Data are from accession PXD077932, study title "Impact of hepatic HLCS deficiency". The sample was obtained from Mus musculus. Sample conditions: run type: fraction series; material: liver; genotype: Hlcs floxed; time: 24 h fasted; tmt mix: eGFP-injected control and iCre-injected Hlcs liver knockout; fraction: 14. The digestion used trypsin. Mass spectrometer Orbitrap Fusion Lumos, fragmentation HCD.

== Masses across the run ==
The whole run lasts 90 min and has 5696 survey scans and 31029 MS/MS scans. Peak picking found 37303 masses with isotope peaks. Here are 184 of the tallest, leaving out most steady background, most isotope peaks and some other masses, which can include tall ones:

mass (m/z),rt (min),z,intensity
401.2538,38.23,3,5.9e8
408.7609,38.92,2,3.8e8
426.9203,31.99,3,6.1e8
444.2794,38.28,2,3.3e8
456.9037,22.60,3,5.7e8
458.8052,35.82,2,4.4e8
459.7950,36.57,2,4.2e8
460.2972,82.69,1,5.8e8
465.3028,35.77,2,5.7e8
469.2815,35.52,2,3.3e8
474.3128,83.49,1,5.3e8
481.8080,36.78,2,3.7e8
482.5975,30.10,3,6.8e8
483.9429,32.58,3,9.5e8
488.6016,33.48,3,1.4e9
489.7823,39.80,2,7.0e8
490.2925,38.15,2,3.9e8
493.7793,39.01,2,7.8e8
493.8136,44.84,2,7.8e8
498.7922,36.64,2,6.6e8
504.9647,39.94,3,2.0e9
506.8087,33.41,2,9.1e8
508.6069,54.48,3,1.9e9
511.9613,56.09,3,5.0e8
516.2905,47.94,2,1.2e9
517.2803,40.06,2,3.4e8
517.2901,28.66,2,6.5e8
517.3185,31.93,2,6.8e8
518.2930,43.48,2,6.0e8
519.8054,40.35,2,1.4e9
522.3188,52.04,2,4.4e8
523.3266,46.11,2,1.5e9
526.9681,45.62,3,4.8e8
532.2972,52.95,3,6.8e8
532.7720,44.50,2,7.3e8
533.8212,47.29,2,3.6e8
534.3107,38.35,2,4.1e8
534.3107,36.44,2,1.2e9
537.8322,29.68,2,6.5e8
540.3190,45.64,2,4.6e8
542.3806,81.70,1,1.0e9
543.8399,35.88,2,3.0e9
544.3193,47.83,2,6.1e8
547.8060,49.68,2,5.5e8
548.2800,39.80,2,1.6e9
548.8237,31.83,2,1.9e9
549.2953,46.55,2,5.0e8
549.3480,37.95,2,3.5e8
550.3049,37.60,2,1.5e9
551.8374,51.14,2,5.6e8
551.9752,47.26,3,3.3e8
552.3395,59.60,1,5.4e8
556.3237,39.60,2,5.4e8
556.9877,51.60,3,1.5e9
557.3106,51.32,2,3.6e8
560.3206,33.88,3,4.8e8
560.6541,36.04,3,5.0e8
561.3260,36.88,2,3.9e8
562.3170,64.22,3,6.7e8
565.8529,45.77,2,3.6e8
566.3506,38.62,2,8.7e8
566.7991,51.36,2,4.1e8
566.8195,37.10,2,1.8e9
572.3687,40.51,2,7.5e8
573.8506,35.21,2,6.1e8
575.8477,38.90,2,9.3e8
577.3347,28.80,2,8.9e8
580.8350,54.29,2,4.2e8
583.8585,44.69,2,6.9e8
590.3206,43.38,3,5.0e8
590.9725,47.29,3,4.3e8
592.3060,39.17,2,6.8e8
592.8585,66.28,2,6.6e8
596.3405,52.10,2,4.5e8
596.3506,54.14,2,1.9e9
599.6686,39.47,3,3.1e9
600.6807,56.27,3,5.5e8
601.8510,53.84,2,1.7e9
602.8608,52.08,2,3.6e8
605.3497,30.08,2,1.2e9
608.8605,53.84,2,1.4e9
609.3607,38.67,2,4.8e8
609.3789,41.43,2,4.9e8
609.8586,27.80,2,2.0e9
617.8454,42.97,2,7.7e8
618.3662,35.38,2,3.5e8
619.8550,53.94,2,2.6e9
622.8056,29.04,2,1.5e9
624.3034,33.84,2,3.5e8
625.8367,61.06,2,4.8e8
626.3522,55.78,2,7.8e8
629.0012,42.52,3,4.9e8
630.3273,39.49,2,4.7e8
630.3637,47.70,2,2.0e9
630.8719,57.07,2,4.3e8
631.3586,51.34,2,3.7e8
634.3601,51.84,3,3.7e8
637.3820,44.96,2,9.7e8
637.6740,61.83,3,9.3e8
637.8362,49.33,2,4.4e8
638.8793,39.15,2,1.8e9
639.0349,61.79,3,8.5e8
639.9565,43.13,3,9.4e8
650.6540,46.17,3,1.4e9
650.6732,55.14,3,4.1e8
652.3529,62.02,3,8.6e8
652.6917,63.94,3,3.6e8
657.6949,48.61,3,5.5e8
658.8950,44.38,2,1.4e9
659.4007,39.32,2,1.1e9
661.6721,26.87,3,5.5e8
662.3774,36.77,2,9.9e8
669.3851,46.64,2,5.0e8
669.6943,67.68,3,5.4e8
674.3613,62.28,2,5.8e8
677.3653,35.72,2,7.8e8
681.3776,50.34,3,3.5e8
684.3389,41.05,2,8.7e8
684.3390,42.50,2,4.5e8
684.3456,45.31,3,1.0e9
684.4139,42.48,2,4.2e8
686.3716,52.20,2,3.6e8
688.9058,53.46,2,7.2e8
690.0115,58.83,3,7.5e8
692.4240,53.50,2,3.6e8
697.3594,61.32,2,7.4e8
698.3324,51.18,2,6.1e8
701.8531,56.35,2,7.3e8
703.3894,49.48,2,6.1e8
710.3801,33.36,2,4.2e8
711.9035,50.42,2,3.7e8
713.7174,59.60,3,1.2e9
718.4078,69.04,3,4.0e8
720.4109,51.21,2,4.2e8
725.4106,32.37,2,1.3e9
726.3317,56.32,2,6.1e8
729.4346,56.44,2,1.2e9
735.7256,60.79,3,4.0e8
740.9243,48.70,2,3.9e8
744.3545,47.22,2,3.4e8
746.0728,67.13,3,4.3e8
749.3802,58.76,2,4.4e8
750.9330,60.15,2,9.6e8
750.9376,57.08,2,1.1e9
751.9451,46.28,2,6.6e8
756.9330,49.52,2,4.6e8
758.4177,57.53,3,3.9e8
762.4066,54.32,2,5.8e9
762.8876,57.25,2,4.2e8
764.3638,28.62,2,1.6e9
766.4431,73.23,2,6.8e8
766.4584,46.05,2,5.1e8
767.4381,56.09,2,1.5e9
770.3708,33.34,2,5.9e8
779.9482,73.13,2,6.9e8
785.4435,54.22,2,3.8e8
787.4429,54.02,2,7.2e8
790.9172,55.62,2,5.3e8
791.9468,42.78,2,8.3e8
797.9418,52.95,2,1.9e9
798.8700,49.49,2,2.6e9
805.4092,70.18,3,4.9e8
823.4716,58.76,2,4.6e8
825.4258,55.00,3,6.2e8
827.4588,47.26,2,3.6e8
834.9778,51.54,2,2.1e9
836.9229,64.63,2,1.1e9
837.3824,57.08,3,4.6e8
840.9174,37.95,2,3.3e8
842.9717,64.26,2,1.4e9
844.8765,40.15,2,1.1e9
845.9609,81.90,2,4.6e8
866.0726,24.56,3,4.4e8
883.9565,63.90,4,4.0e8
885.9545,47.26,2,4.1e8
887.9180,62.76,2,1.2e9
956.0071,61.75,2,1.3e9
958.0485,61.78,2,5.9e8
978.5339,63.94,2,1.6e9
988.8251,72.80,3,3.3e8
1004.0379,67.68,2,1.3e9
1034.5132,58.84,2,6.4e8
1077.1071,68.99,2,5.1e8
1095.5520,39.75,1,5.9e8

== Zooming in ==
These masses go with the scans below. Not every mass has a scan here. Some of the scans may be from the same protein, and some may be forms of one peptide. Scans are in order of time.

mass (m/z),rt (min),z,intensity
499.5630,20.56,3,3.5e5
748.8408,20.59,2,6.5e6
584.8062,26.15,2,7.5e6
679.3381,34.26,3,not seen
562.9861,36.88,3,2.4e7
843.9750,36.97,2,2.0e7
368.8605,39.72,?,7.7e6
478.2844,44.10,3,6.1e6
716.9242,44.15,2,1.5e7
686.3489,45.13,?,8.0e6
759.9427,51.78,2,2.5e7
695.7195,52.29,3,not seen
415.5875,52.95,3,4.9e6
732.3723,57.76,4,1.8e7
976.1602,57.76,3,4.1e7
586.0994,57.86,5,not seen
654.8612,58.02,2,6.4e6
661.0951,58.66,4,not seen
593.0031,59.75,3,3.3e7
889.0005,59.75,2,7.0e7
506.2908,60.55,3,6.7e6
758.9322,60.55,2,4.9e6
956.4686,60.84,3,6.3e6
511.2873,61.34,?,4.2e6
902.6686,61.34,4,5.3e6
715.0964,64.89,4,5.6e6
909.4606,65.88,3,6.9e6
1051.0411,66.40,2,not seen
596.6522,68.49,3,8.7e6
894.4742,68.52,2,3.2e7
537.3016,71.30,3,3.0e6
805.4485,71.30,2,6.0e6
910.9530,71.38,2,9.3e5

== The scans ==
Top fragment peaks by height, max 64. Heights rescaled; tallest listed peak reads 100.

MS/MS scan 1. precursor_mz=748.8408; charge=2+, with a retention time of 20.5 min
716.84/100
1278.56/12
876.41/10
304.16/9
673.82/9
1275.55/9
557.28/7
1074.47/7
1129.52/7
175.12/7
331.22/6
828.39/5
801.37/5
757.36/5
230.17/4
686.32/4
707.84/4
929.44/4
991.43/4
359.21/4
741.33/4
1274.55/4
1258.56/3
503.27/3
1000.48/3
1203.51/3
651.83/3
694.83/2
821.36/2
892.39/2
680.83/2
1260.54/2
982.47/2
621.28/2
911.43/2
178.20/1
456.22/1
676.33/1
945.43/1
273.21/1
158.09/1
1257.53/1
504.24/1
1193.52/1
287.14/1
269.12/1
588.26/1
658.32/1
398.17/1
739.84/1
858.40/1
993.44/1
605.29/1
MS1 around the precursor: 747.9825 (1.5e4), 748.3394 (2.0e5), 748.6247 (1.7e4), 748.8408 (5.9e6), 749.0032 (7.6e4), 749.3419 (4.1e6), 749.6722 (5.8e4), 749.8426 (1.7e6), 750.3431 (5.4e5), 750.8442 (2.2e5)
Peak identities:
- y1 +R, 175.12
- y2 +E, 304.16
- y4 +AE, 504.24
- y5 +T, 605.29
- y6 +A, 676.33
- y8 +EA, 876.41
- y9 +D, 991.43
- b1 +[TMT6plex]-E, 359.21
- b3 +M[Oxidation]D, 621.28
- b5 +EA, 821.36
- b6 +A, 892.39
- b7 +T, 993.44
- b9 +AE, 1193.52
- y1-NH3, 158.09
- y2-NH3, 287.14
- y5-NH3, 588.26
- y8-H2O, 858.40
- y10-CH4SO, 1074.47
- b3-CH4SO, 557.28
- b4-CH4SO, 686.32
- b5-CH4SO, 757.36
- b6-CH4SO, 828.39
- b7-CH4SO, 929.44
- b8-CH4SO, 1000.48
- b9-CH4SO, 1129.52
- b10-CH4SO, 1258.56
- a1, 331.22
- precursor-CH4SO^2, 716.84
- precursor-H2O^2, 739.84
- intact tag, 230.17
Candidates, best first:
  [TMT6plex]-EM[Oxidation]DEAATAEER (very strong, 99%)

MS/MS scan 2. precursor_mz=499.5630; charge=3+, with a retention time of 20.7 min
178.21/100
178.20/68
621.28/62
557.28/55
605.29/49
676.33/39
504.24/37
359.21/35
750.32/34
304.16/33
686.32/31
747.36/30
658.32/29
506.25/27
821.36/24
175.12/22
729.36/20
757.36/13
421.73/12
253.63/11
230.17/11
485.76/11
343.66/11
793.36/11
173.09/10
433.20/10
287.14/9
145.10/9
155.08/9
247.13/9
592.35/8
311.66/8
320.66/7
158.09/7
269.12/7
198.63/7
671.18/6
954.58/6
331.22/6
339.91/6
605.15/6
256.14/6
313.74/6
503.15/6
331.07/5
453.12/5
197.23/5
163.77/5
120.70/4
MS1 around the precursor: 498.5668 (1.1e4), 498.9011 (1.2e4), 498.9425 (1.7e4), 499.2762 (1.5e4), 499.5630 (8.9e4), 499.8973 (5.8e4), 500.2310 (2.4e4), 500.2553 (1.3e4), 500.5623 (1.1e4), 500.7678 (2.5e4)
Same neutral mass as scan 1, in a different charge state and at about the same time. The peaks in common include that scan's b1, b3, b5, y1, y2, y4, y5 and y6.
Peak identities:
- y1 +R, 175.12
- y2 +E, 304.16
- y3 +E, 433.20
- y4 +A, 504.24
- y5 +T, 605.29
- y6 +A, 676.33
- y7 +A, 747.36
- b1 +[TMT6plex]-E, 359.21
- b2 +M[Oxidation], 506.25
- b3 +D, 621.28
- b4 +E, 750.32
- b5 +A, 821.36
- y1-NH3, 158.09
- y2-NH3, 287.14
- y6-H2O, 658.32
- y7-H2O, 729.36
- b3-CH4SO, 557.28
- b4-CH4SO, 686.32
- b5-CH4SO, 757.36
- a1, 331.22
- a5, 793.36
- internal-AT-CO, 145.10
- internal-AT-H2O, 155.08
- internal-AT, 173.09
- intact tag, 230.17
Candidates, best first:
  [TMT6plex]-EM[Oxidation]DEAATAEER (very strong, 99%)

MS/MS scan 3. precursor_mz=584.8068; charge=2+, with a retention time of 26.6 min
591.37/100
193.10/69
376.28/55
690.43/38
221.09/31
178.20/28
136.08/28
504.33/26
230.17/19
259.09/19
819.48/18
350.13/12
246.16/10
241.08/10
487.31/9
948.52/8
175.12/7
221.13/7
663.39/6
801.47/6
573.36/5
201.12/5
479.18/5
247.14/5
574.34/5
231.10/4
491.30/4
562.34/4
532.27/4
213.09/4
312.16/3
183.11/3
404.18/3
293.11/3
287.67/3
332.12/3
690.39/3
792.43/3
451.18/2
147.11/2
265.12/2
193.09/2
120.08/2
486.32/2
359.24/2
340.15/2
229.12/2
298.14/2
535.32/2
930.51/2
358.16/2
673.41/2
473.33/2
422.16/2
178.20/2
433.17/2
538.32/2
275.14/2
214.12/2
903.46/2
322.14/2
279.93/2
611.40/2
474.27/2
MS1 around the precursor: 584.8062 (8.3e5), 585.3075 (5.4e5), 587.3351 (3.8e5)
Peak identities:
- y1 +K[TMT6plex], 376.28
- y2 +Q, 504.33
- y3 +S, 591.37
- y4 +V, 690.43
- y5 +E, 819.48
- y6 +E, 948.52
- b2 +GY, 221.09
- b3 +E, 350.13
- b4 +E, 479.18
- y2-H2O, 486.32
- y2-NH3, 487.31
- y3-H2O, 573.36
- y3-NH3, 574.34
- y4-NH3, 673.41
- y5-H2O, 801.47
- y6-H2O, 930.51
- b3-H2O, 332.12
- a2, 193.10
- a3, 322.14
- a4, 451.18
- internal-EV-CO, 201.12
- internal-EV, 229.12
- internal-EE-CO, 231.10
- internal-EE-H2O, 241.08
- internal-EE, 259.09
- internal-YE-CO, 265.12
- internal-YE, 293.11
- internal-EEV-H2O, 340.15
- internal-EEV, 358.16
- internal-YEE, 422.16
- Imm-Y, 136.08
- intact tag, 230.17
Candidates, best first:
  GYEEVSQK[TMT6plex] (very strong, 99%)

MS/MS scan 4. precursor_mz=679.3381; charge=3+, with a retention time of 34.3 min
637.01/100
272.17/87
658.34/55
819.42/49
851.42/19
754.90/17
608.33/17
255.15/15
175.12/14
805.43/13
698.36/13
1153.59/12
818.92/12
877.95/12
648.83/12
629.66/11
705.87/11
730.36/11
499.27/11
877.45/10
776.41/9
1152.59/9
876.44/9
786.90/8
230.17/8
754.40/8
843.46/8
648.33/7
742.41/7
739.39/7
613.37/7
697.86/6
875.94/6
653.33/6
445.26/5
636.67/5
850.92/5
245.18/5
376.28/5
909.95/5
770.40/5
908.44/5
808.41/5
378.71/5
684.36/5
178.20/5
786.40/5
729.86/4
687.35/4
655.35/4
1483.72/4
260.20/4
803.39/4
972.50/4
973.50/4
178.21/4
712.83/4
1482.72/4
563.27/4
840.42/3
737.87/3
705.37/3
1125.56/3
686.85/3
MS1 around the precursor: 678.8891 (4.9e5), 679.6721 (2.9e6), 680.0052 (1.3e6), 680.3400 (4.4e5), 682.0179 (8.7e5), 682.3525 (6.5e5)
Peak identities:
- y1 +R, 175.12
- y2 +P, 272.17
- y5 +VLE, 613.37
- y6 +E, 742.41
- y7 +T, 843.46
- y8 +E, 972.50
- y11^2 +RPM[Oxidation], 686.85
- b3 +[TMT6plex]-GM[Oxidation]E, 563.27
- y2-NH3, 255.15
- y10-CH4SO, 1152.59
- b3-CH4SO, 499.27
- b5-NH3, 803.39
- intact tag, 230.17
- y11^2 M+1, 687.35
- y8 M+1, 973.50
- y10-CH4SO M+1, 1153.59
Candidates, best first:
  [TMT6plex]-GM[Oxidation]ETRPM[Oxidation]ETEVLEPR (very strong, 99%)

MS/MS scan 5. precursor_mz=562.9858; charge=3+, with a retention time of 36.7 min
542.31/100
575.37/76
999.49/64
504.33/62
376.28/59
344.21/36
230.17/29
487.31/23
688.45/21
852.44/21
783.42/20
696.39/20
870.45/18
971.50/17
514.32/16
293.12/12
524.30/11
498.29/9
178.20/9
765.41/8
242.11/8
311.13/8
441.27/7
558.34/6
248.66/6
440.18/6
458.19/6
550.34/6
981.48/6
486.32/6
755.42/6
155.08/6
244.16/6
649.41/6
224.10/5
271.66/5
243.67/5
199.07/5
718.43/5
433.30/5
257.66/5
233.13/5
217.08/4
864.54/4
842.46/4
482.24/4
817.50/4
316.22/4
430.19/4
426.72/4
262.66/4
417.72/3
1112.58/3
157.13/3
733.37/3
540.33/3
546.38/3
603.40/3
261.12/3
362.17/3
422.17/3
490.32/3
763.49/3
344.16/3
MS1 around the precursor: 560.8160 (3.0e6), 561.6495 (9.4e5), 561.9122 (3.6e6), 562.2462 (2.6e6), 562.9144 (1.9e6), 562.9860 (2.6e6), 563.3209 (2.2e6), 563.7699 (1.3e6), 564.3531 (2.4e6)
Peak identities:
- y1 +K[TMT6plex], 376.28
- y2 +Q, 504.33
- y3 +A, 575.37
- y4 +L, 688.45
- y5 +E, 817.50
- b1 +[TMT6plex]-N, 344.21
- b2 +P, 441.27
- b3 +T, 542.31
- b5 +PG, 696.39
- b6 +S, 783.42
- b7 +S, 870.45
- b8 +E, 999.49
- b9 +L, 1112.58
- y2-H2O, 486.32
- y2-NH3, 487.31
- y2-NH3^2, 244.16
- y3-NH3, 558.34
- b3-H2O, 524.30
- b6-H2O, 765.41
- b7-H2O, 852.44
- b8-H2O, 981.48
- a1, 316.22
- a3, 514.32
- a6, 755.42
- a7, 842.46
- a8, 971.50
- internal-PG, 155.08
- internal-SE-H2O, 199.07
- internal-SE, 217.08
- internal-PGS-H2O, 224.10
- internal-PGS, 242.11
- internal-PGSSE, 458.19
- intact tag, 230.17
Candidates, best first:
  [TMT6plex]-NPTPGSSELAQK[TMT6plex] (very strong, 99%)

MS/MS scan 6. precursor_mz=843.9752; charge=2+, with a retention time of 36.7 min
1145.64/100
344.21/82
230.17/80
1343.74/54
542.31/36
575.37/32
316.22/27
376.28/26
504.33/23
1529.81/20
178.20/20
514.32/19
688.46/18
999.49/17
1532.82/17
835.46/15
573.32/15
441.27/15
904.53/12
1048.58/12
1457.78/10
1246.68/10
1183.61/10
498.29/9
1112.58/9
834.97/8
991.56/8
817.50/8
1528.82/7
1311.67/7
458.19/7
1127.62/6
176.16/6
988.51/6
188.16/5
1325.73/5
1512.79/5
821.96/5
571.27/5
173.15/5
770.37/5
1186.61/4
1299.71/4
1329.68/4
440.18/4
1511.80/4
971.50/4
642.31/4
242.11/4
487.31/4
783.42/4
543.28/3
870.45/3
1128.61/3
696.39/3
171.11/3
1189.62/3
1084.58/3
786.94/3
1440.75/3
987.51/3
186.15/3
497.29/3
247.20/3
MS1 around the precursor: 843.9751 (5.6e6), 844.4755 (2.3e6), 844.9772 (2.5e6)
Same neutral mass as scan 5, at another charge and at about the same time. Shared peaks include that scan's b7, b8, b9, y1, y2, y3, y4 and y5.
Peak identities:
- y1 +K[TMT6plex], 376.28
- y2 +Q, 504.33
- y3 +A, 575.37
- y4 +L, 688.46
- y5 +E, 817.50
- y6 +S, 904.53
- y7 +S, 991.56
- y8 +G, 1048.58
- y9 +P, 1145.64
- y9^2, 573.32
- y10 +T, 1246.68
- y11 +P, 1343.74
- b1 +[TMT6plex]-N, 344.21
- b2 +P, 441.27
- b3 +T, 542.31
- b5 +PG, 696.39
- b6 +S, 783.42
- b7 +S, 870.45
- b8 +E, 999.49
- b9 +L, 1112.58
- b10 +A, 1183.61
- b11 +Q, 1311.67
- y2-NH3, 487.31
- y9-H2O, 1127.62
- y9-NH3, 1128.61
- y11-H2O, 1325.73
- a1, 316.22
- a3, 514.32
- a8, 971.50
- a9, 1084.58
- precursor-H2O^2, 834.97
- precursor-NH3^2, 835.46
- internal-PGS, 242.11
- internal-PGSSE, 458.19
- internal-PGSSEL, 571.27
- intact tag, 230.17
Candidates, best first:
  [TMT6plex]-NPTPGSSELAQK[TMT6plex] (very strong, 99%)

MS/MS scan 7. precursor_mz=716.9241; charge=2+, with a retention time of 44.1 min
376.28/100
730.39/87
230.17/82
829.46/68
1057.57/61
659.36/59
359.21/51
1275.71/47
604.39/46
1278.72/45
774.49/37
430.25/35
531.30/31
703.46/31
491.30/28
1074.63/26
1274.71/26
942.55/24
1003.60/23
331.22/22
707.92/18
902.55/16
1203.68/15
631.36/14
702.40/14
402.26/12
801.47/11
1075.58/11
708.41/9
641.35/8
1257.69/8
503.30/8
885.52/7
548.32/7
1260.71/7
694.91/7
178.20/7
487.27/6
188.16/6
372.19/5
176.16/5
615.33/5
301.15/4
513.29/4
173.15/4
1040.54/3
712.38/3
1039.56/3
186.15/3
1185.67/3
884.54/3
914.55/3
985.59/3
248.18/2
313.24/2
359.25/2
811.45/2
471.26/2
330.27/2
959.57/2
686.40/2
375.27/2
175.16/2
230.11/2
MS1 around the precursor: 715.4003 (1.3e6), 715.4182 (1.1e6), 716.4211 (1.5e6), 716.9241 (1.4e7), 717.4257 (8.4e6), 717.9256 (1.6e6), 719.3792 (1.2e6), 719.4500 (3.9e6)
Peak identities:
- y1 +K[TMT6plex], 376.28
- y2 +D, 491.30
- y3 +L, 604.39
- y4 +V, 703.46
- y5 +A, 774.49
- y6 +Q, 902.55
- y7 +T, 1003.60
- y8 +A, 1074.63
- b1 +[TMT6plex]-E, 359.21
- b2 +A, 430.25
- b3 +T, 531.30
- b4 +Q, 659.36
- b5 +A, 730.39
- b6 +V, 829.46
- b7 +L, 942.55
- b8 +D, 1057.57
- y1-NH3, 359.25
- y6-H2O, 884.54
- y6-NH3, 885.52
- y7-H2O, 985.59
- b3-H2O, 513.29
- b4-H2O, 641.35
- b5-H2O, 712.38
- b6-H2O, 811.45
- b8-H2O, 1039.56
- b8-NH3, 1040.54
- a1, 331.22
- a2, 402.26
- a3, 503.30
- a4, 631.36
- a5, 702.40
- a6, 801.47
- a7, 914.55
- precursor-H2O^2, 707.92
- precursor-NH3^2, 708.41
- internal-TQ, 230.11
- internal-ATQ, 301.15
- internal-ATQA, 372.19
- intact tag, 230.17
Candidates, best first:
  [TMT6plex]-EATQAVLDK[TMT6plex] (very strong, 99%)

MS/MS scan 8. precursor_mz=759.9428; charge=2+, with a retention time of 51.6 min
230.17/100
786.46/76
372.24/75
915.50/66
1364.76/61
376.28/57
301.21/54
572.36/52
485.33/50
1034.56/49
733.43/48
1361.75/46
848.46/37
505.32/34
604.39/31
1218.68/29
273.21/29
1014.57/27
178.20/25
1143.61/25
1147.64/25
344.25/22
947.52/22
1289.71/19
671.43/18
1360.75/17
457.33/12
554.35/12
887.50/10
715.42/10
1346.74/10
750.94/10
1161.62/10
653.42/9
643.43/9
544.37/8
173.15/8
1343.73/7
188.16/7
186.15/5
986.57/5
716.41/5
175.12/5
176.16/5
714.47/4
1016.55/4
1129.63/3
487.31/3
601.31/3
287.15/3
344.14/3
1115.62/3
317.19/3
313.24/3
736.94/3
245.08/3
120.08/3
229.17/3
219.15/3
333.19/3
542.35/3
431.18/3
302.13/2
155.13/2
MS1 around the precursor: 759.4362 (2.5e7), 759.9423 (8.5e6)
Peak identities:
- y1 +K[TMT6plex], 376.28
- y2 +E, 505.32
- y3 +V, 604.39
- y4 +E, 733.43
- y5 +D, 848.46
- y6 +V, 947.52
- y7 +S, 1034.56
- y8 +L, 1147.64
- y9 +A, 1218.68
- b1 +[TMT6plex]-A, 301.21
- b2 +A, 372.24
- b3 +L, 485.33
- b4 +S, 572.36
- b5 +V, 671.43
- b6 +D, 786.46
- b7 +E, 915.50
- b8 +V, 1014.57
- b9 +E, 1143.61
- y2-H2O, 487.31
- y4-H2O, 715.42
- y7-H2O, 1016.55
- y8-H2O, 1129.63
- b4-H2O, 554.35
- b5-H2O, 653.42
- a1, 273.21
- a2, 344.25
- a3, 457.33
- a4, 544.37
- a5, 643.43
- a7, 887.50
- a8, 986.57
- a9, 1115.62
- precursor-H2O^2, 750.94
- internal-DE, 245.08
- internal-SVD, 302.13
- internal-VDE, 344.14
- internal-SVDE, 431.18
- intact tag, 230.17
Candidates, best first:
  [TMT6plex]-AALSVDEVEK[TMT6plex] (very strong, 99%)

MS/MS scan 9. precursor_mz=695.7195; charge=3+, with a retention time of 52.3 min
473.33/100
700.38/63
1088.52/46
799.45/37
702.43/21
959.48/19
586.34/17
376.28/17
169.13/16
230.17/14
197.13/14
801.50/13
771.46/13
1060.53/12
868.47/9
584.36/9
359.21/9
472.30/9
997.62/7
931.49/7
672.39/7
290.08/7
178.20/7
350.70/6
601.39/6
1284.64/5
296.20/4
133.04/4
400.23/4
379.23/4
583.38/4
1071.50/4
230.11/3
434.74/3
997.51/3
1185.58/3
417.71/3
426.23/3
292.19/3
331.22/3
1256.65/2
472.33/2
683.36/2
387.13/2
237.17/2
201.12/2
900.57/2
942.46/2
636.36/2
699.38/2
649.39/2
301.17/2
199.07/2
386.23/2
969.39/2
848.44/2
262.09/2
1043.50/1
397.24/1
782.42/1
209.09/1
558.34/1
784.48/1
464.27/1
Peak identities:
- y1 +K[TMT6plex], 376.28
- y2 +P, 473.33
- y2^2, 237.17
- y3 +Q, 601.39
- y4 +T, 702.43
- y5 +V, 801.50
- y6 +V, 900.57
- y7 +P, 997.62
- b1 +[TMT6plex]-E, 359.21
- b2 +L, 472.30
- b3 +N, 586.34
- b4 +N, 700.38
- b5 +V, 799.45
- b6 +C[Carbamidomethyl], 959.48
- b7 +E, 1088.52
- b8 +P, 1185.58
- b9 +V, 1284.64
- y3-H2O, 583.38
- y3-NH3, 584.36
- y5-NH3, 784.48
- b4-NH3, 683.36
- b5-NH3, 782.42
- b6-NH3, 942.46
- b7-NH3, 1071.50
- a1, 331.22
- a3, 558.34
- a4, 672.39
- a5, 771.46
- a6, 931.49
- a7, 1060.53
- a9, 1256.65
- internal-PV-CO, 169.13
- internal-PV, 197.13
- internal-VT, 201.12
- internal-TQ, 230.11
- internal-C[Carbamidomethyl]E-CO, 262.09
- internal-C[Carbamidomethyl]E, 290.08
- internal-PVV, 296.20
- internal-C[Carbamidomethyl]EP, 387.13
- internal-PVVT, 397.24
- Imm-C(cam), 133.04
- intact tag, 230.17
Candidates, best first:
  [TMT6plex]-ELNNVC[Carbamidomethyl]EPVVTQPK[TMT6plex] (very strong, 99%)

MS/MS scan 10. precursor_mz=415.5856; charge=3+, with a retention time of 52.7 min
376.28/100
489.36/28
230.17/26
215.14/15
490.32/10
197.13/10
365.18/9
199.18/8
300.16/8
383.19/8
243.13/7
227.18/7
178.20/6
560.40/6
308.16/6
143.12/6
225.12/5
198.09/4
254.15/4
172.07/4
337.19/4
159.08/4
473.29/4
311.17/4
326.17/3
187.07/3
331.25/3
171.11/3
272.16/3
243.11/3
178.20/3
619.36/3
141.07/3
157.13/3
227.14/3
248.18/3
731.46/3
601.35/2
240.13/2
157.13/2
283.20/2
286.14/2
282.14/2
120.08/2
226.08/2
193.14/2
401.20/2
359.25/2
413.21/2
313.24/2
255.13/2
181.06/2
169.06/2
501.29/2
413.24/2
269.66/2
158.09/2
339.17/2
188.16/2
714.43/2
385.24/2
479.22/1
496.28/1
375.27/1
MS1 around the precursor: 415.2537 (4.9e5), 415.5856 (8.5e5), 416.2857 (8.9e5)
Peak identities:
- y1 +K[TMT6plex], 376.28
- y2 +L, 489.36
- y3 +A, 560.40
- y5 +GN, 731.46
- b2 +EL, 243.13
- b4 +TG, 401.20
- y1-NH3, 359.25
- y5-NH3, 714.43
- b2-H2O, 225.12
- b3-H2O, 326.17
- b4-H2O, 383.19
- b5-H2O, 496.28
- a2, 215.14
- internal-TG-H2O, 141.07
- internal-GL-CO, 143.12
- internal-TG, 159.08
- internal-GL, 171.11
- internal-GN, 172.07
- internal-GNA, 243.11
- internal-LTG-H2O, 254.15
- internal-LTG, 272.16
- internal-LTGL, 385.24
- intact tag, 230.17
Candidates, best first:
  ELTGLGNALK[TMT6plex] (very strong, 99%)

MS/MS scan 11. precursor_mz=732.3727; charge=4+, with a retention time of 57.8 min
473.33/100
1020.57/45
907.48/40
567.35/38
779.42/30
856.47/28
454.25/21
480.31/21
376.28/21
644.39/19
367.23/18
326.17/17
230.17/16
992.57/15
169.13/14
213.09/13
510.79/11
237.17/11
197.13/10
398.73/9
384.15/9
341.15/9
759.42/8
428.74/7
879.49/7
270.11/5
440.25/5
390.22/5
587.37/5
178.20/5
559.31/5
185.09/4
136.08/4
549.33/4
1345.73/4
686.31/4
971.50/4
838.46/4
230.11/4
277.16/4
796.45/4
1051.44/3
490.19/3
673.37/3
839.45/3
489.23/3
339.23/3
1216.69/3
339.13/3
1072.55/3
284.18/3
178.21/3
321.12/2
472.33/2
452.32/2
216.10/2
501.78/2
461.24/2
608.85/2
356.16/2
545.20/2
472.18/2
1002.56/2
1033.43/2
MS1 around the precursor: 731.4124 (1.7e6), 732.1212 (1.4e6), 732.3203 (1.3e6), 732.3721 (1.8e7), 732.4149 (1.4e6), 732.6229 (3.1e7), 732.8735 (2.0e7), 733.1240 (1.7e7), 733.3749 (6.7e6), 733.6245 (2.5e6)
Peak identities:
- y1 +K[TMT6plex], 376.28
- y2 +P, 473.33
- y2^2, 237.17
- y3 +N, 587.37
- y4 +G, 644.39
- y5 +D, 759.42
- y6 +P, 856.47
- y6^2, 428.74
- y7 +D, 971.50
- y8 +T, 1072.55
- b1 +[TMT6plex]-H, 367.23
- b2 +I, 480.31
- b3 +S, 567.35
- b3^2, 284.18
- b5 +PD, 779.42
- b5^2, 390.22
- b6 +Q, 907.48
- b6^2, 454.25
- b7 +L, 1020.57
- b7^2, 510.79
- b8^2 +P, 559.31
- b9 +V, 1216.69
- b9^2, 608.85
- b10 +E, 1345.73
- b10^2, 673.37
- y6-H2O, 838.46
- y6-NH3, 839.45
- b3-H2O, 549.33
- b7-H2O, 1002.56
- b7-H2O^2, 501.78
- a1, 339.23
- a2, 452.32
- a6, 879.49
- a7, 992.57
- internal-PV-CO, 169.13
- internal-SP, 185.09
- internal-PV, 197.13
- internal-PD, 213.09
- internal-GGT, 216.10
- internal-PDG, 270.11
- internal-PVE, 326.17
- internal-PDQ, 341.15
- internal-PDGN, 384.15
- internal-PVEY, 489.23
- Imm-Y, 136.08
- intact tag, 230.17
Candidates, best first:
  [TMT6plex]-HISPDQLPVEYGGTMTDPDGNPK[TMT6plex] (very strong, 99%)

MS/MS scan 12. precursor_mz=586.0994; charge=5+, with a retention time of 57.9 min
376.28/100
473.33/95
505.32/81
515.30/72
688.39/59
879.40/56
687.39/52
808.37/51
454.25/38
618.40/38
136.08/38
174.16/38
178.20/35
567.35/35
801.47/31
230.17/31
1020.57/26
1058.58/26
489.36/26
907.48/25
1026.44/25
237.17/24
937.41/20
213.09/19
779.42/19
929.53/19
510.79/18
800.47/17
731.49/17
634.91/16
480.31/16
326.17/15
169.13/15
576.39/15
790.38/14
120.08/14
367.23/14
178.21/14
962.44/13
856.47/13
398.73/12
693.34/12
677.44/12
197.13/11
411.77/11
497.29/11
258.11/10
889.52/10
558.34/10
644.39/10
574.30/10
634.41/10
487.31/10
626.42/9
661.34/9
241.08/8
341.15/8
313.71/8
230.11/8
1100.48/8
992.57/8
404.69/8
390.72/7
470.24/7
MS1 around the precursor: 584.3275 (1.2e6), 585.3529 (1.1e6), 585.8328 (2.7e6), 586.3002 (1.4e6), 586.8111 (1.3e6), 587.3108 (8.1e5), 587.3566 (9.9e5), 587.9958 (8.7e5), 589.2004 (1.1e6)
Same neutral mass as scan 11, at another charge and at about the same time. Shared peaks include that scan's b6^2, b7, b7^2, y1, y2, y2^2, y4 and y6.
Peak identities:
- y1 +K[TMT6plex], 376.28
- y2 +P, 473.33
- y2^2, 237.17
- y4 +GN, 644.39
- y6 +PD, 856.47
- b1 +[TMT6plex]-H, 367.23
- b2 +I, 480.31
- b3 +S, 567.35
- b5 +PD, 779.42
- b6 +Q, 907.48
- b6^2, 454.25
- b7 +L, 1020.57
- b7^2, 510.79
- a7, 992.57
- internal-PVE, 326.17
- internal-PDQ, 341.15
- Imm-Y, 136.08
- intact tag, 230.17
Candidates, best first:
  [TMT6plex]-HISPDQLPVEYGGTMTDPDGNPK[TMT6plex] (strong, 90%)
Probable second peptide in the scan: [TMT6plex]-SFNDDAM[Oxidation]LIEK[TMT6plex]/3 at m/z 586.31, with y2 505.32, y3 618.40, b4 693.34, y4 731.49, b5 808.37, b6 879.40, b7 1026.44

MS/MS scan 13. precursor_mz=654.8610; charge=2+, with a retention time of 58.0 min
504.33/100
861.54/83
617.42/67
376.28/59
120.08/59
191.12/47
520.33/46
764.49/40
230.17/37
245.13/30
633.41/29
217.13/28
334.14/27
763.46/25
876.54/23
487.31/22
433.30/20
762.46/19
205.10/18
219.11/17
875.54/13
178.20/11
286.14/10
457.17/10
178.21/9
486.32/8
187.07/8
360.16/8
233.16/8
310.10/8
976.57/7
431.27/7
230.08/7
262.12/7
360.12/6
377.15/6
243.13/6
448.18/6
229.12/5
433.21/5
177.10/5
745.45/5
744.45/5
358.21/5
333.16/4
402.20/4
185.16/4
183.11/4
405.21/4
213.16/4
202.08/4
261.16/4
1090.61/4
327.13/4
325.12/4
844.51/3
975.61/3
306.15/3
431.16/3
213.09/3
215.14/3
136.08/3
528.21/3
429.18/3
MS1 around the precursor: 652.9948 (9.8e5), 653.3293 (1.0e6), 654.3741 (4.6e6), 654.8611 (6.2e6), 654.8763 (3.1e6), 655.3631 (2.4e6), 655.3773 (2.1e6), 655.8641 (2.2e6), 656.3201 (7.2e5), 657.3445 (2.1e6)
Peak identities:
- y1 +K[TMT6plex], 376.28
- y2 +Q, 504.33
- y3 +I, 617.42
- y4 +F, 764.49
- y5 +P, 861.54
- y5^2, 431.27
- y6 +D, 976.57
- y7 +N, 1090.61
- b2 +AF, 219.11
- b3 +N, 333.16
- b4 +D, 448.18
- y2-H2O, 486.32
- y2-NH3, 487.31
- y5-NH3, 844.51
- b4-NH3, 431.16
- b5-NH3, 528.21
- a2, 191.12
- internal-ND-CO, 202.08
- internal-DP, 213.09
- internal-PF-CO, 217.13
- internal-ND, 230.08
- internal-FI-CO, 233.16
- internal-PF, 245.13
- internal-FI, 261.16
- internal-FN, 262.12
- internal-NDP, 327.13
- internal-PFI, 358.21
- internal-DPF, 360.16
- internal-FND, 377.15
- Imm-F, 120.08
- intact tag, 230.17
Candidates, best first:
  AFNDPFIQK[TMT6plex] (very strong, 99%)

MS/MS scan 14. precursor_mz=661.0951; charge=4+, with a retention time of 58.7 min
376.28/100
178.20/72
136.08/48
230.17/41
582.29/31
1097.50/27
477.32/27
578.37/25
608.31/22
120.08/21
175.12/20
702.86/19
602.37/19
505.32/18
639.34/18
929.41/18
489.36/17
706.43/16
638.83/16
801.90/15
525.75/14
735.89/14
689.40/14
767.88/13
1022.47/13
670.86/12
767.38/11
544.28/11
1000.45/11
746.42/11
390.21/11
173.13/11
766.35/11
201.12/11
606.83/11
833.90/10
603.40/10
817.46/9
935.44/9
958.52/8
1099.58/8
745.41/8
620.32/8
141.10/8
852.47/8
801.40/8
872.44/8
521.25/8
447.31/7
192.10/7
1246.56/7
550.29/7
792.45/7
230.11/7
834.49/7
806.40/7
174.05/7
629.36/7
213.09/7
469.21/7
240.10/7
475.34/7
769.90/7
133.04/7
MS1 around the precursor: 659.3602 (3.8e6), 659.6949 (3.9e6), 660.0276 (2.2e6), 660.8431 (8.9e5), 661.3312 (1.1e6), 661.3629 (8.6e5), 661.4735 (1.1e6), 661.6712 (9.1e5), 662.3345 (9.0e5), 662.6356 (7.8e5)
Peak identities:
- y1 +K[TMT6plex], 376.28
- y2 +T, 477.32
- y3 +T, 578.37
- y4 +Q, 706.43
- y5 +Q, 834.49
- b5^2, 469.21
- b6^2 +L, 525.75
- b7^2 +L, 582.29
- b8^2 +L, 638.83
- b9^2 +Q, 702.86
- b10^2 +E, 767.38
- y4-NH3, 689.40
- y5-NH3, 817.46
- b7-CH4SO, 1099.58
- Imm-C(cam), 133.04
- intact tag, 230.17
- b8^2 M+1, 639.34
- b10^2 M+1, 767.88
Candidates, best first:
  [TMT6plex]-M[Oxidation]RDC[Carbamidomethyl]ELLLQEC[Carbamidomethyl]IQQTTK[TMT6plex] at M+1 (very strong, 99%)

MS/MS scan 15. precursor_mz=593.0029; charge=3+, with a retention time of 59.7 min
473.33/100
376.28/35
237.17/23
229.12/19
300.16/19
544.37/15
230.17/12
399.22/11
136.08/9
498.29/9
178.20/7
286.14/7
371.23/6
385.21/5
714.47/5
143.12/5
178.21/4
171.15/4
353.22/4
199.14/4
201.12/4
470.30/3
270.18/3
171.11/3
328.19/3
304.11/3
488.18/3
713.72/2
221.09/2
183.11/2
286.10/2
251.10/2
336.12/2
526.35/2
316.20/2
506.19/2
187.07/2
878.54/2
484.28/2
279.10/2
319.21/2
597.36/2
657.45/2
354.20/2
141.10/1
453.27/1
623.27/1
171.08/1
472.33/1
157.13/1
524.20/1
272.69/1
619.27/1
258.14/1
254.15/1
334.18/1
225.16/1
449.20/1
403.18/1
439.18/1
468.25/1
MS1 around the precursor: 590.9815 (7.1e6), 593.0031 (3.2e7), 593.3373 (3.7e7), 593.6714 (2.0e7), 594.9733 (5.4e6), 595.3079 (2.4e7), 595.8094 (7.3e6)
Peak identities:
- y1 +K[TMT6plex], 376.28
- y2 +P, 473.33
- y2^2, 237.17
- y3 +A, 544.37
- y3^2, 272.69
- y4 +L, 657.45
- y5 +G, 714.47
- b2 +LD, 229.12
- b3 +A, 300.16
- b4 +V, 399.22
- b5 +V, 498.29
- b6 +V, 597.36
- y3-H2O, 526.35
- a2, 201.12
- a4, 371.23
- a5, 470.30
- internal-AV-CO, 143.12
- internal-AV, 171.11
- internal-VV-CO, 171.15
- internal-DA, 187.07
- internal-VV, 199.14
- internal-YG, 221.09
- internal-DY-CO, 251.10
- internal-AVV, 270.18
- internal-DY, 279.10
- internal-STD-H2O, 286.10
- internal-DAV, 286.14
- internal-STD, 304.11
- internal-YGL, 334.18
- internal-DYG, 336.12
- internal-DAVV, 385.21
- internal-VSTD, 403.18
- internal-DYGL, 449.20
- Imm-Y, 136.08
- intact tag, 230.17
Candidates, best first:
  LDAVVVSTDYGLAPK[TMT6plex] (very strong, 99%)

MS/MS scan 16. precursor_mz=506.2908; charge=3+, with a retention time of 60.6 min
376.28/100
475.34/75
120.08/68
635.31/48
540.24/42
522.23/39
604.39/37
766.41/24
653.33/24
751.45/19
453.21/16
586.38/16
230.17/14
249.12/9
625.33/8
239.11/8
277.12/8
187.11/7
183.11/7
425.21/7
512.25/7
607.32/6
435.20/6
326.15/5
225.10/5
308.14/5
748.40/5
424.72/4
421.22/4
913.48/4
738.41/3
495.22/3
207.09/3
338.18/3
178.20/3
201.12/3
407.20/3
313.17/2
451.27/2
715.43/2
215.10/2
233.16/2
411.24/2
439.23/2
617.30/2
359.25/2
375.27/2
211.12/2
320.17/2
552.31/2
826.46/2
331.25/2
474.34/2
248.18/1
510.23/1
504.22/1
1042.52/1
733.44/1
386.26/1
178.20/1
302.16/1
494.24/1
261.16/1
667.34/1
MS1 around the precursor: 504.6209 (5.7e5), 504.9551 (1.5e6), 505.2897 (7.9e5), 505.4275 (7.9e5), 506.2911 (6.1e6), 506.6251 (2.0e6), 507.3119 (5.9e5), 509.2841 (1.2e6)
Peak identities:
- y1 +K[TMT6plex], 376.28
- y2 +V, 475.34
- y3 +E, 604.39
- y4 +F, 751.45
- b2 +DV, 215.10
- b4 +TH, 453.21
- b5 +S, 540.24
- b6 +I, 653.33
- b7 +I, 766.41
- b8 +F, 913.48
- b9 +E, 1042.52
- y1-NH3, 359.25
- y3-H2O, 586.38
- y4-H2O, 733.44
- b4-H2O, 435.20
- b5-H2O, 522.23
- b6-H2O, 635.31
- b7-H2O, 748.40
- a2, 187.11
- a4, 425.21
- a5, 512.25
- a6, 625.33
- a7, 738.41
- internal-VT-H2O, 183.11
- internal-VT, 201.12
- internal-HS-H2O, 207.09
- internal-TH-CO, 211.12
- internal-HS, 225.10
- internal-IF-CO, 233.16
- internal-TH, 239.11
- internal-FE-CO, 249.12
- internal-IF, 261.16
- internal-FE, 277.12
- internal-THS-H2O, 308.14
- internal-VTH-H2O, 320.17
- internal-THS, 326.15
- internal-VTH, 338.18
- internal-THSI, 439.23
- internal-HSII, 451.27
- Imm-F, 120.08
- intact tag, 230.17
Candidates, best first:
  DVTHSIIFEVK[TMT6plex] (very strong, 99%)

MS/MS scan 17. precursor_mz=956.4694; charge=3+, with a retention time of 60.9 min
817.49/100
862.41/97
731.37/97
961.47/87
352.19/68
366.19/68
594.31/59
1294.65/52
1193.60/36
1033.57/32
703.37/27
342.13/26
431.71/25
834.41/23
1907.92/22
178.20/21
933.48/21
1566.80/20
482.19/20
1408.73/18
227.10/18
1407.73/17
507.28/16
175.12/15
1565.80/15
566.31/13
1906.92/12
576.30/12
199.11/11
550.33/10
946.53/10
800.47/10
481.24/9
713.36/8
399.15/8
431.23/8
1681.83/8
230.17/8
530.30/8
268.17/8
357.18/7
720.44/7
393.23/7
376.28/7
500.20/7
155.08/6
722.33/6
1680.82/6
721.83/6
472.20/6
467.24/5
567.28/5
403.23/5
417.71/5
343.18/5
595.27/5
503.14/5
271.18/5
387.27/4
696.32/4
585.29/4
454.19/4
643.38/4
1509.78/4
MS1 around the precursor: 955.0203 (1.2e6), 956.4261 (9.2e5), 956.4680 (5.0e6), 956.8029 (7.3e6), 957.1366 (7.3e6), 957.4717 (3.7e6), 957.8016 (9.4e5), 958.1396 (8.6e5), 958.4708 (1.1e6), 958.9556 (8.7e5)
Peak identities:
- y1 +R, 175.12
- y3 +VL, 387.27
- y4 +Y, 550.33
- y6 +GI, 720.44
- y7 +P, 817.49
- y8 +E, 946.53
- y9 +S, 1033.57
- y10 +C[Carbamidomethyl], 1193.60
- y11 +T, 1294.65
- y12 +L, 1407.73
- y14 +GT, 1565.80
- y15 +D, 1680.82
- y17 +PE, 1906.92
- b1 +[TMT6plex]-Y, 393.23
- b2 +N, 507.28
- b3 +S, 594.31
- b4 +H, 731.37
- b4^2, 366.19
- b5 +M, 862.41
- b5^2, 431.71
- b6 +V, 961.47
- b6^2, 481.24
- y2-NH3, 271.18
- y7-NH3, 800.47
- b3-H2O, 576.30
- b4-H2O, 713.36
- b4-H2O^2, 357.18
- b8-H2O^2, 585.29
- b11-H2O^2, 721.83
- a3, 566.31
- a4, 703.37
- a5, 834.41
- a6, 933.48
- internal-PG, 155.08
- internal-PE-CO, 199.11
- internal-PE, 227.10
- internal-PGI, 268.17
- internal-PED, 342.13
- internal-PEDG, 399.15
- internal-PGIY, 431.23
- internal-PEDGT, 500.20
- internal-PGIYV, 530.30
- internal-PGIYVL, 643.38
- intact tag, 230.17
- b11-H2O^2 M+1, 722.33
- y12 M+1, 1408.73
- y14 M+1, 1566.80
- y15 M+1, 1681.83
- y17 M+1, 1907.92
Candidates, best first:
  [TMT6plex]-YNSHMVPEDGTLTC[Carbamidomethyl]SEPGIYVLR (very strong, 99%)

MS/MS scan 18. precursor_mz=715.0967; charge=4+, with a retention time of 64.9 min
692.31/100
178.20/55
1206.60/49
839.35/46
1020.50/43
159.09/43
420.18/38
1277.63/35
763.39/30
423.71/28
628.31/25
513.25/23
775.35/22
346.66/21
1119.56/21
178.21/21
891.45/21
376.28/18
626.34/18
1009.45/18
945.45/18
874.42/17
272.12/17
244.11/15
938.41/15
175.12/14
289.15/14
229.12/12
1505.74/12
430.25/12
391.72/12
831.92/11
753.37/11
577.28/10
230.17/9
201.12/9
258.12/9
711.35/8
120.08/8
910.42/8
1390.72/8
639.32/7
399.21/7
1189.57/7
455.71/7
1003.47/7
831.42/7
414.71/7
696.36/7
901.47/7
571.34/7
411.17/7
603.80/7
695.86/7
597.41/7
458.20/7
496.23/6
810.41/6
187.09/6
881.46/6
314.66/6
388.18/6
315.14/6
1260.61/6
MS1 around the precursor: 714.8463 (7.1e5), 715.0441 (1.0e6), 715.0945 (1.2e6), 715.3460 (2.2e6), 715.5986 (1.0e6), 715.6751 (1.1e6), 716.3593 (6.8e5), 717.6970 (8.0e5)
Peak identities: no assignments
Candidates, best first: not identified

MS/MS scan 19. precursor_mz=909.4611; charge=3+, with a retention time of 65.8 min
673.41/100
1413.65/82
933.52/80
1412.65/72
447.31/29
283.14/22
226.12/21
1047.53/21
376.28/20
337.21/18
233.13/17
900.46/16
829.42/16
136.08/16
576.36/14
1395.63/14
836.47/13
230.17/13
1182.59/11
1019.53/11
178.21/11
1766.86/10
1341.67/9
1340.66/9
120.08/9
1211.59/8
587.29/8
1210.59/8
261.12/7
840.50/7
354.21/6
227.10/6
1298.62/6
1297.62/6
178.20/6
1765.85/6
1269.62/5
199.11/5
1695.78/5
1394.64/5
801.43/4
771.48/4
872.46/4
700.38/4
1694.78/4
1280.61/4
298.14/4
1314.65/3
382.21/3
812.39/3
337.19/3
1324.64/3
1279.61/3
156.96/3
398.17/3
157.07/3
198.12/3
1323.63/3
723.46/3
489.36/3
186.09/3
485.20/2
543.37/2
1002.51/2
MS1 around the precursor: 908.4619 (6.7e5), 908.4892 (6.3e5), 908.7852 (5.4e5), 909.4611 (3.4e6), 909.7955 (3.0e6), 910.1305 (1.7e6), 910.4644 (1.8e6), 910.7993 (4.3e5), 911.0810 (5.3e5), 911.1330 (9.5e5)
Peak identities:
- y1 +K[TMT6plex], 376.28
- y2 +A, 447.31
- y3 +E, 576.36
- y4 +P, 673.41
- y4^2, 337.21
- y5 +Y, 836.47
- y6 +P, 933.52
- b5, 587.29
- b6 +L, 700.38
- b7 +E, 829.42
- b8 +A, 900.46
- b9 +F, 1047.53
- b10 +Y, 1210.59
- b11 +S, 1297.62
- b12 +D, 1412.65
- b15 +PQG, 1694.78
- b7-NH3, 812.39
- b11-H2O, 1279.61
- b12-H2O, 1394.64
- b12-NH3, 1395.63
- a7, 801.43
- a8, 872.46
- a9, 1019.53
- a10, 1182.59
- a11, 1269.62
- internal-QG, 186.09
- internal-PQ-CO, 198.12
- internal-PE-CO, 199.11
- internal-PQ, 226.12
- internal-PE, 227.10
- internal-PY-CO, 233.13
- internal-PY, 261.12
- internal-PQG, 283.14
- internal-PEA, 298.14
- internal-PQGV, 382.21
- internal-FYS, 398.17
- Imm-F, 120.08
- Imm-Y, 136.08
- intact tag, 230.17
- b10 M+1, 1211.59
- b11-H2O M+1, 1280.61
- b11 M+1, 1298.62
- b12 M+1, 1413.65
- b15 M+1, 1695.78
Candidates, best first:
  RGPFELEAFYSDPQGVPYPEAK[TMT6plex] (very strong, 99%)

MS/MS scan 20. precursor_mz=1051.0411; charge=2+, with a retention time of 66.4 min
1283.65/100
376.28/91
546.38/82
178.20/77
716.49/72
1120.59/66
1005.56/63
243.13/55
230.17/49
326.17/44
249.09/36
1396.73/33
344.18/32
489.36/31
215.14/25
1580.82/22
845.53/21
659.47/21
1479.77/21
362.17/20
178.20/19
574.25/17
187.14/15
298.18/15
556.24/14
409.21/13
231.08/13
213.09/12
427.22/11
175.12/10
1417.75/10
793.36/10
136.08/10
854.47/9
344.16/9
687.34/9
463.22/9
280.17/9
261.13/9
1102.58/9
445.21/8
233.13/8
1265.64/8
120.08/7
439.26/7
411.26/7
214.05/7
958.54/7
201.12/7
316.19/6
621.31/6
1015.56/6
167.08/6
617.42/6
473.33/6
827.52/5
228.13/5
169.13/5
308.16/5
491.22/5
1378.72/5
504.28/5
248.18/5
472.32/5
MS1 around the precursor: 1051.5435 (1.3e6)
Peak identities:
- y1 +K[TMT6plex], 376.28
- y2 +L, 489.36
- y3 +G, 546.38
- y4 +L, 659.47
- y5 +G, 716.49
- y6 +E, 845.53
- y7 +C[Carbamidomethyl], 1005.56
- y8 +D, 1120.59
- y9 +Y, 1283.65
- y10 +I, 1396.73
- b2 +IE, 243.13
- b3 +T, 344.18
- y6-H2O, 827.52
- y8-H2O, 1102.58
- y9-H2O, 1265.64
- y10-H2O, 1378.72
- y11-CH4SO, 1479.77
- y12-CH4SO, 1580.82
- b3-H2O, 326.17
- b4-H2O, 439.26
- b6-H2O, 687.34
- a2, 215.14
- a3, 316.19
- internal-GLG, 228.13
- internal-TM[Oxidation]-H2O, 231.08
- internal-M[Oxidation]I-CO, 233.13
- internal-TM[Oxidation], 249.09
- internal-M[Oxidation]I, 261.13
- internal-ITM[Oxidation]-H2O, 344.16
- internal-ITM[Oxidation], 362.17
- internal-TITM[Oxidation], 463.22
- Imm-Y, 136.08
- intact tag, 230.17
Candidates, best first:
  IETITM[Oxidation]IYDC[Carbamidomethyl]EGLGLK[TMT6plex] (very strong, 99%)

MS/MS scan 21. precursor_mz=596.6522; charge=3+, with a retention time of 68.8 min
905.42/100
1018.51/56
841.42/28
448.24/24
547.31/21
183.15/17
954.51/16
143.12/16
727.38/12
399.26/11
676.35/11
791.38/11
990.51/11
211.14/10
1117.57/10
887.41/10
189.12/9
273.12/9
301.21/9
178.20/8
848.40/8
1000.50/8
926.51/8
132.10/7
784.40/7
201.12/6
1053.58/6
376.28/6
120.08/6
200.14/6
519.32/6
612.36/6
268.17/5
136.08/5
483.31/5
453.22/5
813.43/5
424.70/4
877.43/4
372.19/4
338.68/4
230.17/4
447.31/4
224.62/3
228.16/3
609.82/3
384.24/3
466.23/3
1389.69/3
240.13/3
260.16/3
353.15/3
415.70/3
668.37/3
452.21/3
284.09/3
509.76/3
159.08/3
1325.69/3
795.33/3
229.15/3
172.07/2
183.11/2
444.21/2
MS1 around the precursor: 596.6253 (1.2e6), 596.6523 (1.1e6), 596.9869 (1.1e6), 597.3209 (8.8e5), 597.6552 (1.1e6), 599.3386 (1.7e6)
Peak identities:
- y1 +I, 132.10
- y2 +G, 189.12
- y4 +PL, 399.26
- b1 +[TMT6plex]-A, 301.21
- b2 +M[Oxidation], 448.24
- b3 +V, 547.31
- b4 +E, 676.35
- b5 +N[Deamidated], 791.38
- b6 +G, 848.40
- b7 +G, 905.42
- b8 +L, 1018.51
- b9 +V, 1117.57
- b12 +TGN, 1389.69
- b2-CH4SO, 384.24
- b3-CH4SO, 483.31
- b4-CH4SO, 612.36
- b5-CH4SO, 727.38
- b6-CH4SO, 784.40
- b7-CH4SO, 841.42
- b7-H2O, 887.41
- b8-CH4SO, 954.51
- b8-H2O, 1000.50
- b9-CH4SO, 1053.58
- b12-CH4SO, 1325.69
- a3, 519.32
- a7, 877.43
- a8, 990.51
- internal-TG, 159.08
- internal-GN, 172.07
- internal-VT-H2O, 183.11
- internal-PL-CO, 183.15
- internal-VT, 201.12
- internal-PL, 211.14
- internal-PLG, 268.17
- internal-TGN, 273.12
- internal-VTGN, 372.19
- intact tag, 230.17
Candidates, best first:
  [TMT6plex]-AM[Oxidation]VEN[Deamidated]GGLVTGNPLGI (very strong, 99%)

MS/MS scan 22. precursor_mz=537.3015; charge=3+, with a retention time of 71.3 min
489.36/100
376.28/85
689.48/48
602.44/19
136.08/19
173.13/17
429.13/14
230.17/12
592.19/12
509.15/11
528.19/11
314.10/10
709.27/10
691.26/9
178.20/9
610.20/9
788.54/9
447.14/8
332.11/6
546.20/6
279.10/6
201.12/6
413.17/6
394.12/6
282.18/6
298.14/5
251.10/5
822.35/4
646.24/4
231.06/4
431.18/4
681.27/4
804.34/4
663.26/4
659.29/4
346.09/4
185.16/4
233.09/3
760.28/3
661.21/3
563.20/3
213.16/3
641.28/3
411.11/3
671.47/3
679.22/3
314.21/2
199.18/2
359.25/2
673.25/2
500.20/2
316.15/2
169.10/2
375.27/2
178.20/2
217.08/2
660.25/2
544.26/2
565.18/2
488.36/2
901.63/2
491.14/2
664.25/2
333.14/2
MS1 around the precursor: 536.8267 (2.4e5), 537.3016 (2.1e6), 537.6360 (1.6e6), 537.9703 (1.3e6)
Peak identities:
- y1 +K[TMT6plex], 376.28
- y2 +L, 489.36
- y3 +L, 602.44
- y4 +S, 689.48
- y5 +V, 788.54
- y6 +L, 901.63
- b2 +YD, 279.10
- b3 +D, 394.12
- b4 +D, 509.15
- b5 +T, 610.20
- b6 +V, 709.27
- b7 +L, 822.35
- y1-NH3, 359.25
- y4-H2O, 671.47
- b4-H2O, 491.14
- b5-H2O, 592.19
- b6-H2O, 691.26
- b7-H2O, 804.34
- a2, 251.10
- a6, 681.27
- internal-TV-CO, 173.13
- internal-VL-CO, 185.16
- internal-TV, 201.12
- internal-VL, 213.16
- internal-DT, 217.08
- internal-DD, 231.06
- internal-DTV-H2O, 298.14
- internal-DDT-H2O, 314.10
- internal-TVL, 314.21
- internal-DTV, 316.15
- internal-DDT, 332.11
- internal-DDD, 346.09
- internal-DDTV, 431.18
- internal-DDDT, 447.14
- Imm-Y, 136.08
- intact tag, 230.17
Candidates, best first:
  YDDDTVLVSLLK[TMT6plex] (very strong, 99%)

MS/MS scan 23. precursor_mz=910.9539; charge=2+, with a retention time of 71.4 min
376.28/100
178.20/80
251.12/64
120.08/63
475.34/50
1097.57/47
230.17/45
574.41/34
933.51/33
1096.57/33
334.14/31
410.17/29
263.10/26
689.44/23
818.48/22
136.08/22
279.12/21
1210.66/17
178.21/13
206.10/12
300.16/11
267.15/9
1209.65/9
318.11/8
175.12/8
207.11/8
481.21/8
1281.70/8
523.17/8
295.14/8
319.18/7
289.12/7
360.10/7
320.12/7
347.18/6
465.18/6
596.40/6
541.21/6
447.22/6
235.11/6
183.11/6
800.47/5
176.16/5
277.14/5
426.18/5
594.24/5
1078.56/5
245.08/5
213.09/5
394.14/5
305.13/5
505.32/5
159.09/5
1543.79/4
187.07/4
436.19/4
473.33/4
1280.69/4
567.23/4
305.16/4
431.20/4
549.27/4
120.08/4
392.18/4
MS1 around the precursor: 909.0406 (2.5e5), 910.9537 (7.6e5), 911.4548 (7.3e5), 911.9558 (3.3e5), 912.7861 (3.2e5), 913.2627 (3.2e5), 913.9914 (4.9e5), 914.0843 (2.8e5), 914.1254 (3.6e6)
Peak identities:
- y1 +K[TMT6plex], 376.28
- y2 +V, 475.34
- y3 +V, 574.41
- y4 +D, 689.44
- y5 +E, 818.48
- y6 +D, 933.51
- y7 +Y, 1096.57
- y8 +L, 1209.65
- y9 +A, 1280.69
- b2 +MF, 279.12
- b3 +F, 426.18
- b4 +D, 541.21
- y5-H2O, 800.47
- y7-H2O, 1078.56
- b5-H2O, 594.24
- a2, 251.12
- internal-DA, 187.07
- internal-FD-CO, 235.11
- internal-DE, 245.08
- internal-FD, 263.10
- internal-FF-CO, 267.15
- internal-FF, 295.14
- internal-DAL, 300.16
- internal-FDA, 334.14
- internal-DED, 360.10
- internal-LYD, 392.18
- internal-FFD, 410.17
- internal-FDAL, 447.22
- internal-FFDA, 481.21
- internal-YDED, 523.17
- Imm-F, 120.08
- Imm-Y, 136.08
- intact tag, 230.17
Candidates, best first:
  MFFDALYDEDVVK[TMT6plex] (very strong, 99%)

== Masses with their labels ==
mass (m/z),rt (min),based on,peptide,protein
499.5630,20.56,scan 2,[TMT6plex]-EM[Oxidation]DEAATAEER,Eif4g1
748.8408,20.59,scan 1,[TMT6plex]-EM[Oxidation]DEAATAEER,Eif4g1
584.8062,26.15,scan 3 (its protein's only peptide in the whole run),GYEEVSQK[TMT6plex],Otulin (rests on one peptide)
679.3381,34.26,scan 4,[TMT6plex]-GM[Oxidation]ETRPM[Oxidation]ETEVLEPR,Cstf2t
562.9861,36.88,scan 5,[TMT6plex]-NPTPGSSELAQK[TMT6plex],Aadac
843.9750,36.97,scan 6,[TMT6plex]-NPTPGSSELAQK[TMT6plex],Aadac
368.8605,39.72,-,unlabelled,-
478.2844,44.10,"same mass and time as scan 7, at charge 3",[TMT6plex]-EATQAVLDK[TMT6plex],Acadvl
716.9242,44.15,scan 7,[TMT6plex]-EATQAVLDK[TMT6plex],Acadvl
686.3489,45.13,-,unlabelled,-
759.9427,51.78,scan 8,[TMT6plex]-AALSVDEVEK[TMT6plex],Eif4g1
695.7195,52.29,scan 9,[TMT6plex]-ELNNVC[Carbamidomethyl]EPVVTQPK[TMT6plex],Hsph1
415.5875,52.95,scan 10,ELTGLGNALK[TMT6plex],Acadvl
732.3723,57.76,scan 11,[TMT6plex]-HISPDQLPVEYGGTMTDPDGNPK[TMT6plex],Sec14l2
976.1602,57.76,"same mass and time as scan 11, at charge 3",[TMT6plex]-HISPDQLPVEYGGTMTDPDGNPK[TMT6plex],Sec14l2
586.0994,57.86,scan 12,[TMT6plex]-HISPDQLPVEYGGTMTDPDGNPK[TMT6plex],Sec14l2
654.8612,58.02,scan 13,AFNDPFIQK[TMT6plex],Hsph1
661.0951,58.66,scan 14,[TMT6plex]-M[Oxidation]RDC[Carbamidomethyl]ELLLQEC[Carbamidomethyl]IQQTTK[TMT6plex] at M+1,Sec14l2
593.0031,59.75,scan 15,LDAVVVSTDYGLAPK[TMT6plex],Aadac
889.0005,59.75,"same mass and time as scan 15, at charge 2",LDAVVVSTDYGLAPK[TMT6plex],Aadac
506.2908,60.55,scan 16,DVTHSIIFEVK[TMT6plex],Atg7
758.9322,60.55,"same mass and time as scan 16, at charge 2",DVTHSIIFEVK[TMT6plex],Atg7
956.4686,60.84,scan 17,[TMT6plex]-YNSHMVPEDGTLTC[Carbamidomethyl]SEPGIYVLR,Sec14l2
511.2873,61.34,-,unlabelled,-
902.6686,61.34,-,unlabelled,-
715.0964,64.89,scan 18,unlabelled,-
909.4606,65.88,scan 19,RGPFELEAFYSDPQGVPYPEAK[TMT6plex],Hsph1
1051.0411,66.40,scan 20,IETITM[Oxidation]IYDC[Carbamidomethyl]EGLGLK[TMT6plex],Sec14l2
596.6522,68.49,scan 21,[TMT6plex]-AM[Oxidation]VEN[Deamidated]GGLVTGNPLGI,Acadvl
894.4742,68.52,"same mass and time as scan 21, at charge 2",[TMT6plex]-AM[Oxidation]VEN[Deamidated]GGLVTGNPLGI,Acadvl
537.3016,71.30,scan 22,YDDDTVLVSLLK[TMT6plex],Atg7
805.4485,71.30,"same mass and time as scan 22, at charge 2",YDDDTVLVSLLK[TMT6plex],Atg7
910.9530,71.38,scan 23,MFFDALYDEDVVK[TMT6plex],Eif4g1

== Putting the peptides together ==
- Scans 1, 2, 8 and 23: 3 peptides of Eukaryotic translation initiation factor 4 gamma 1 (Eif4g1, Q6NZJ6). These scans cover residues 871-881, 1235-1244 and 1544-1556 of its 1600 residues.
- Scans 5, 6 and 15: 2 peptides of Arylacetamide deacetylase (Aadac, Q99PG0). These scans cover residues 135-149 and 298-309 of its 398 residues.
- Scans 7, 10 and 21: 3 peptides of Very long-chain specific acyl-CoA dehydrogenase, mitochondrial (Acadvl, P50544). These scans cover residues 44-52, 484-493 and 641-656 of its 656 residues.
- Scans 9, 13 and 19: 3 peptides of Heat shock protein 105 kDa (Hsph1, Q61699). These scans cover residues 74-82, 437-458 and 792-805 of its 858 residues.
- Scans 11, 12, 14, 17 and 20: 4 peptides of SEC14-like protein 2 (Sec14l2, Q99J08). These scans cover residues 125-141, 146-161, 231-253 and 342-364 of its 403 residues.
- Scans 16 and 22: 2 peptides of Ubiquitin-like modifier-activating enzyme ATG7 (Atg7, Q9D906). These scans cover residues 199-210 and 274-284 of its 698 residues.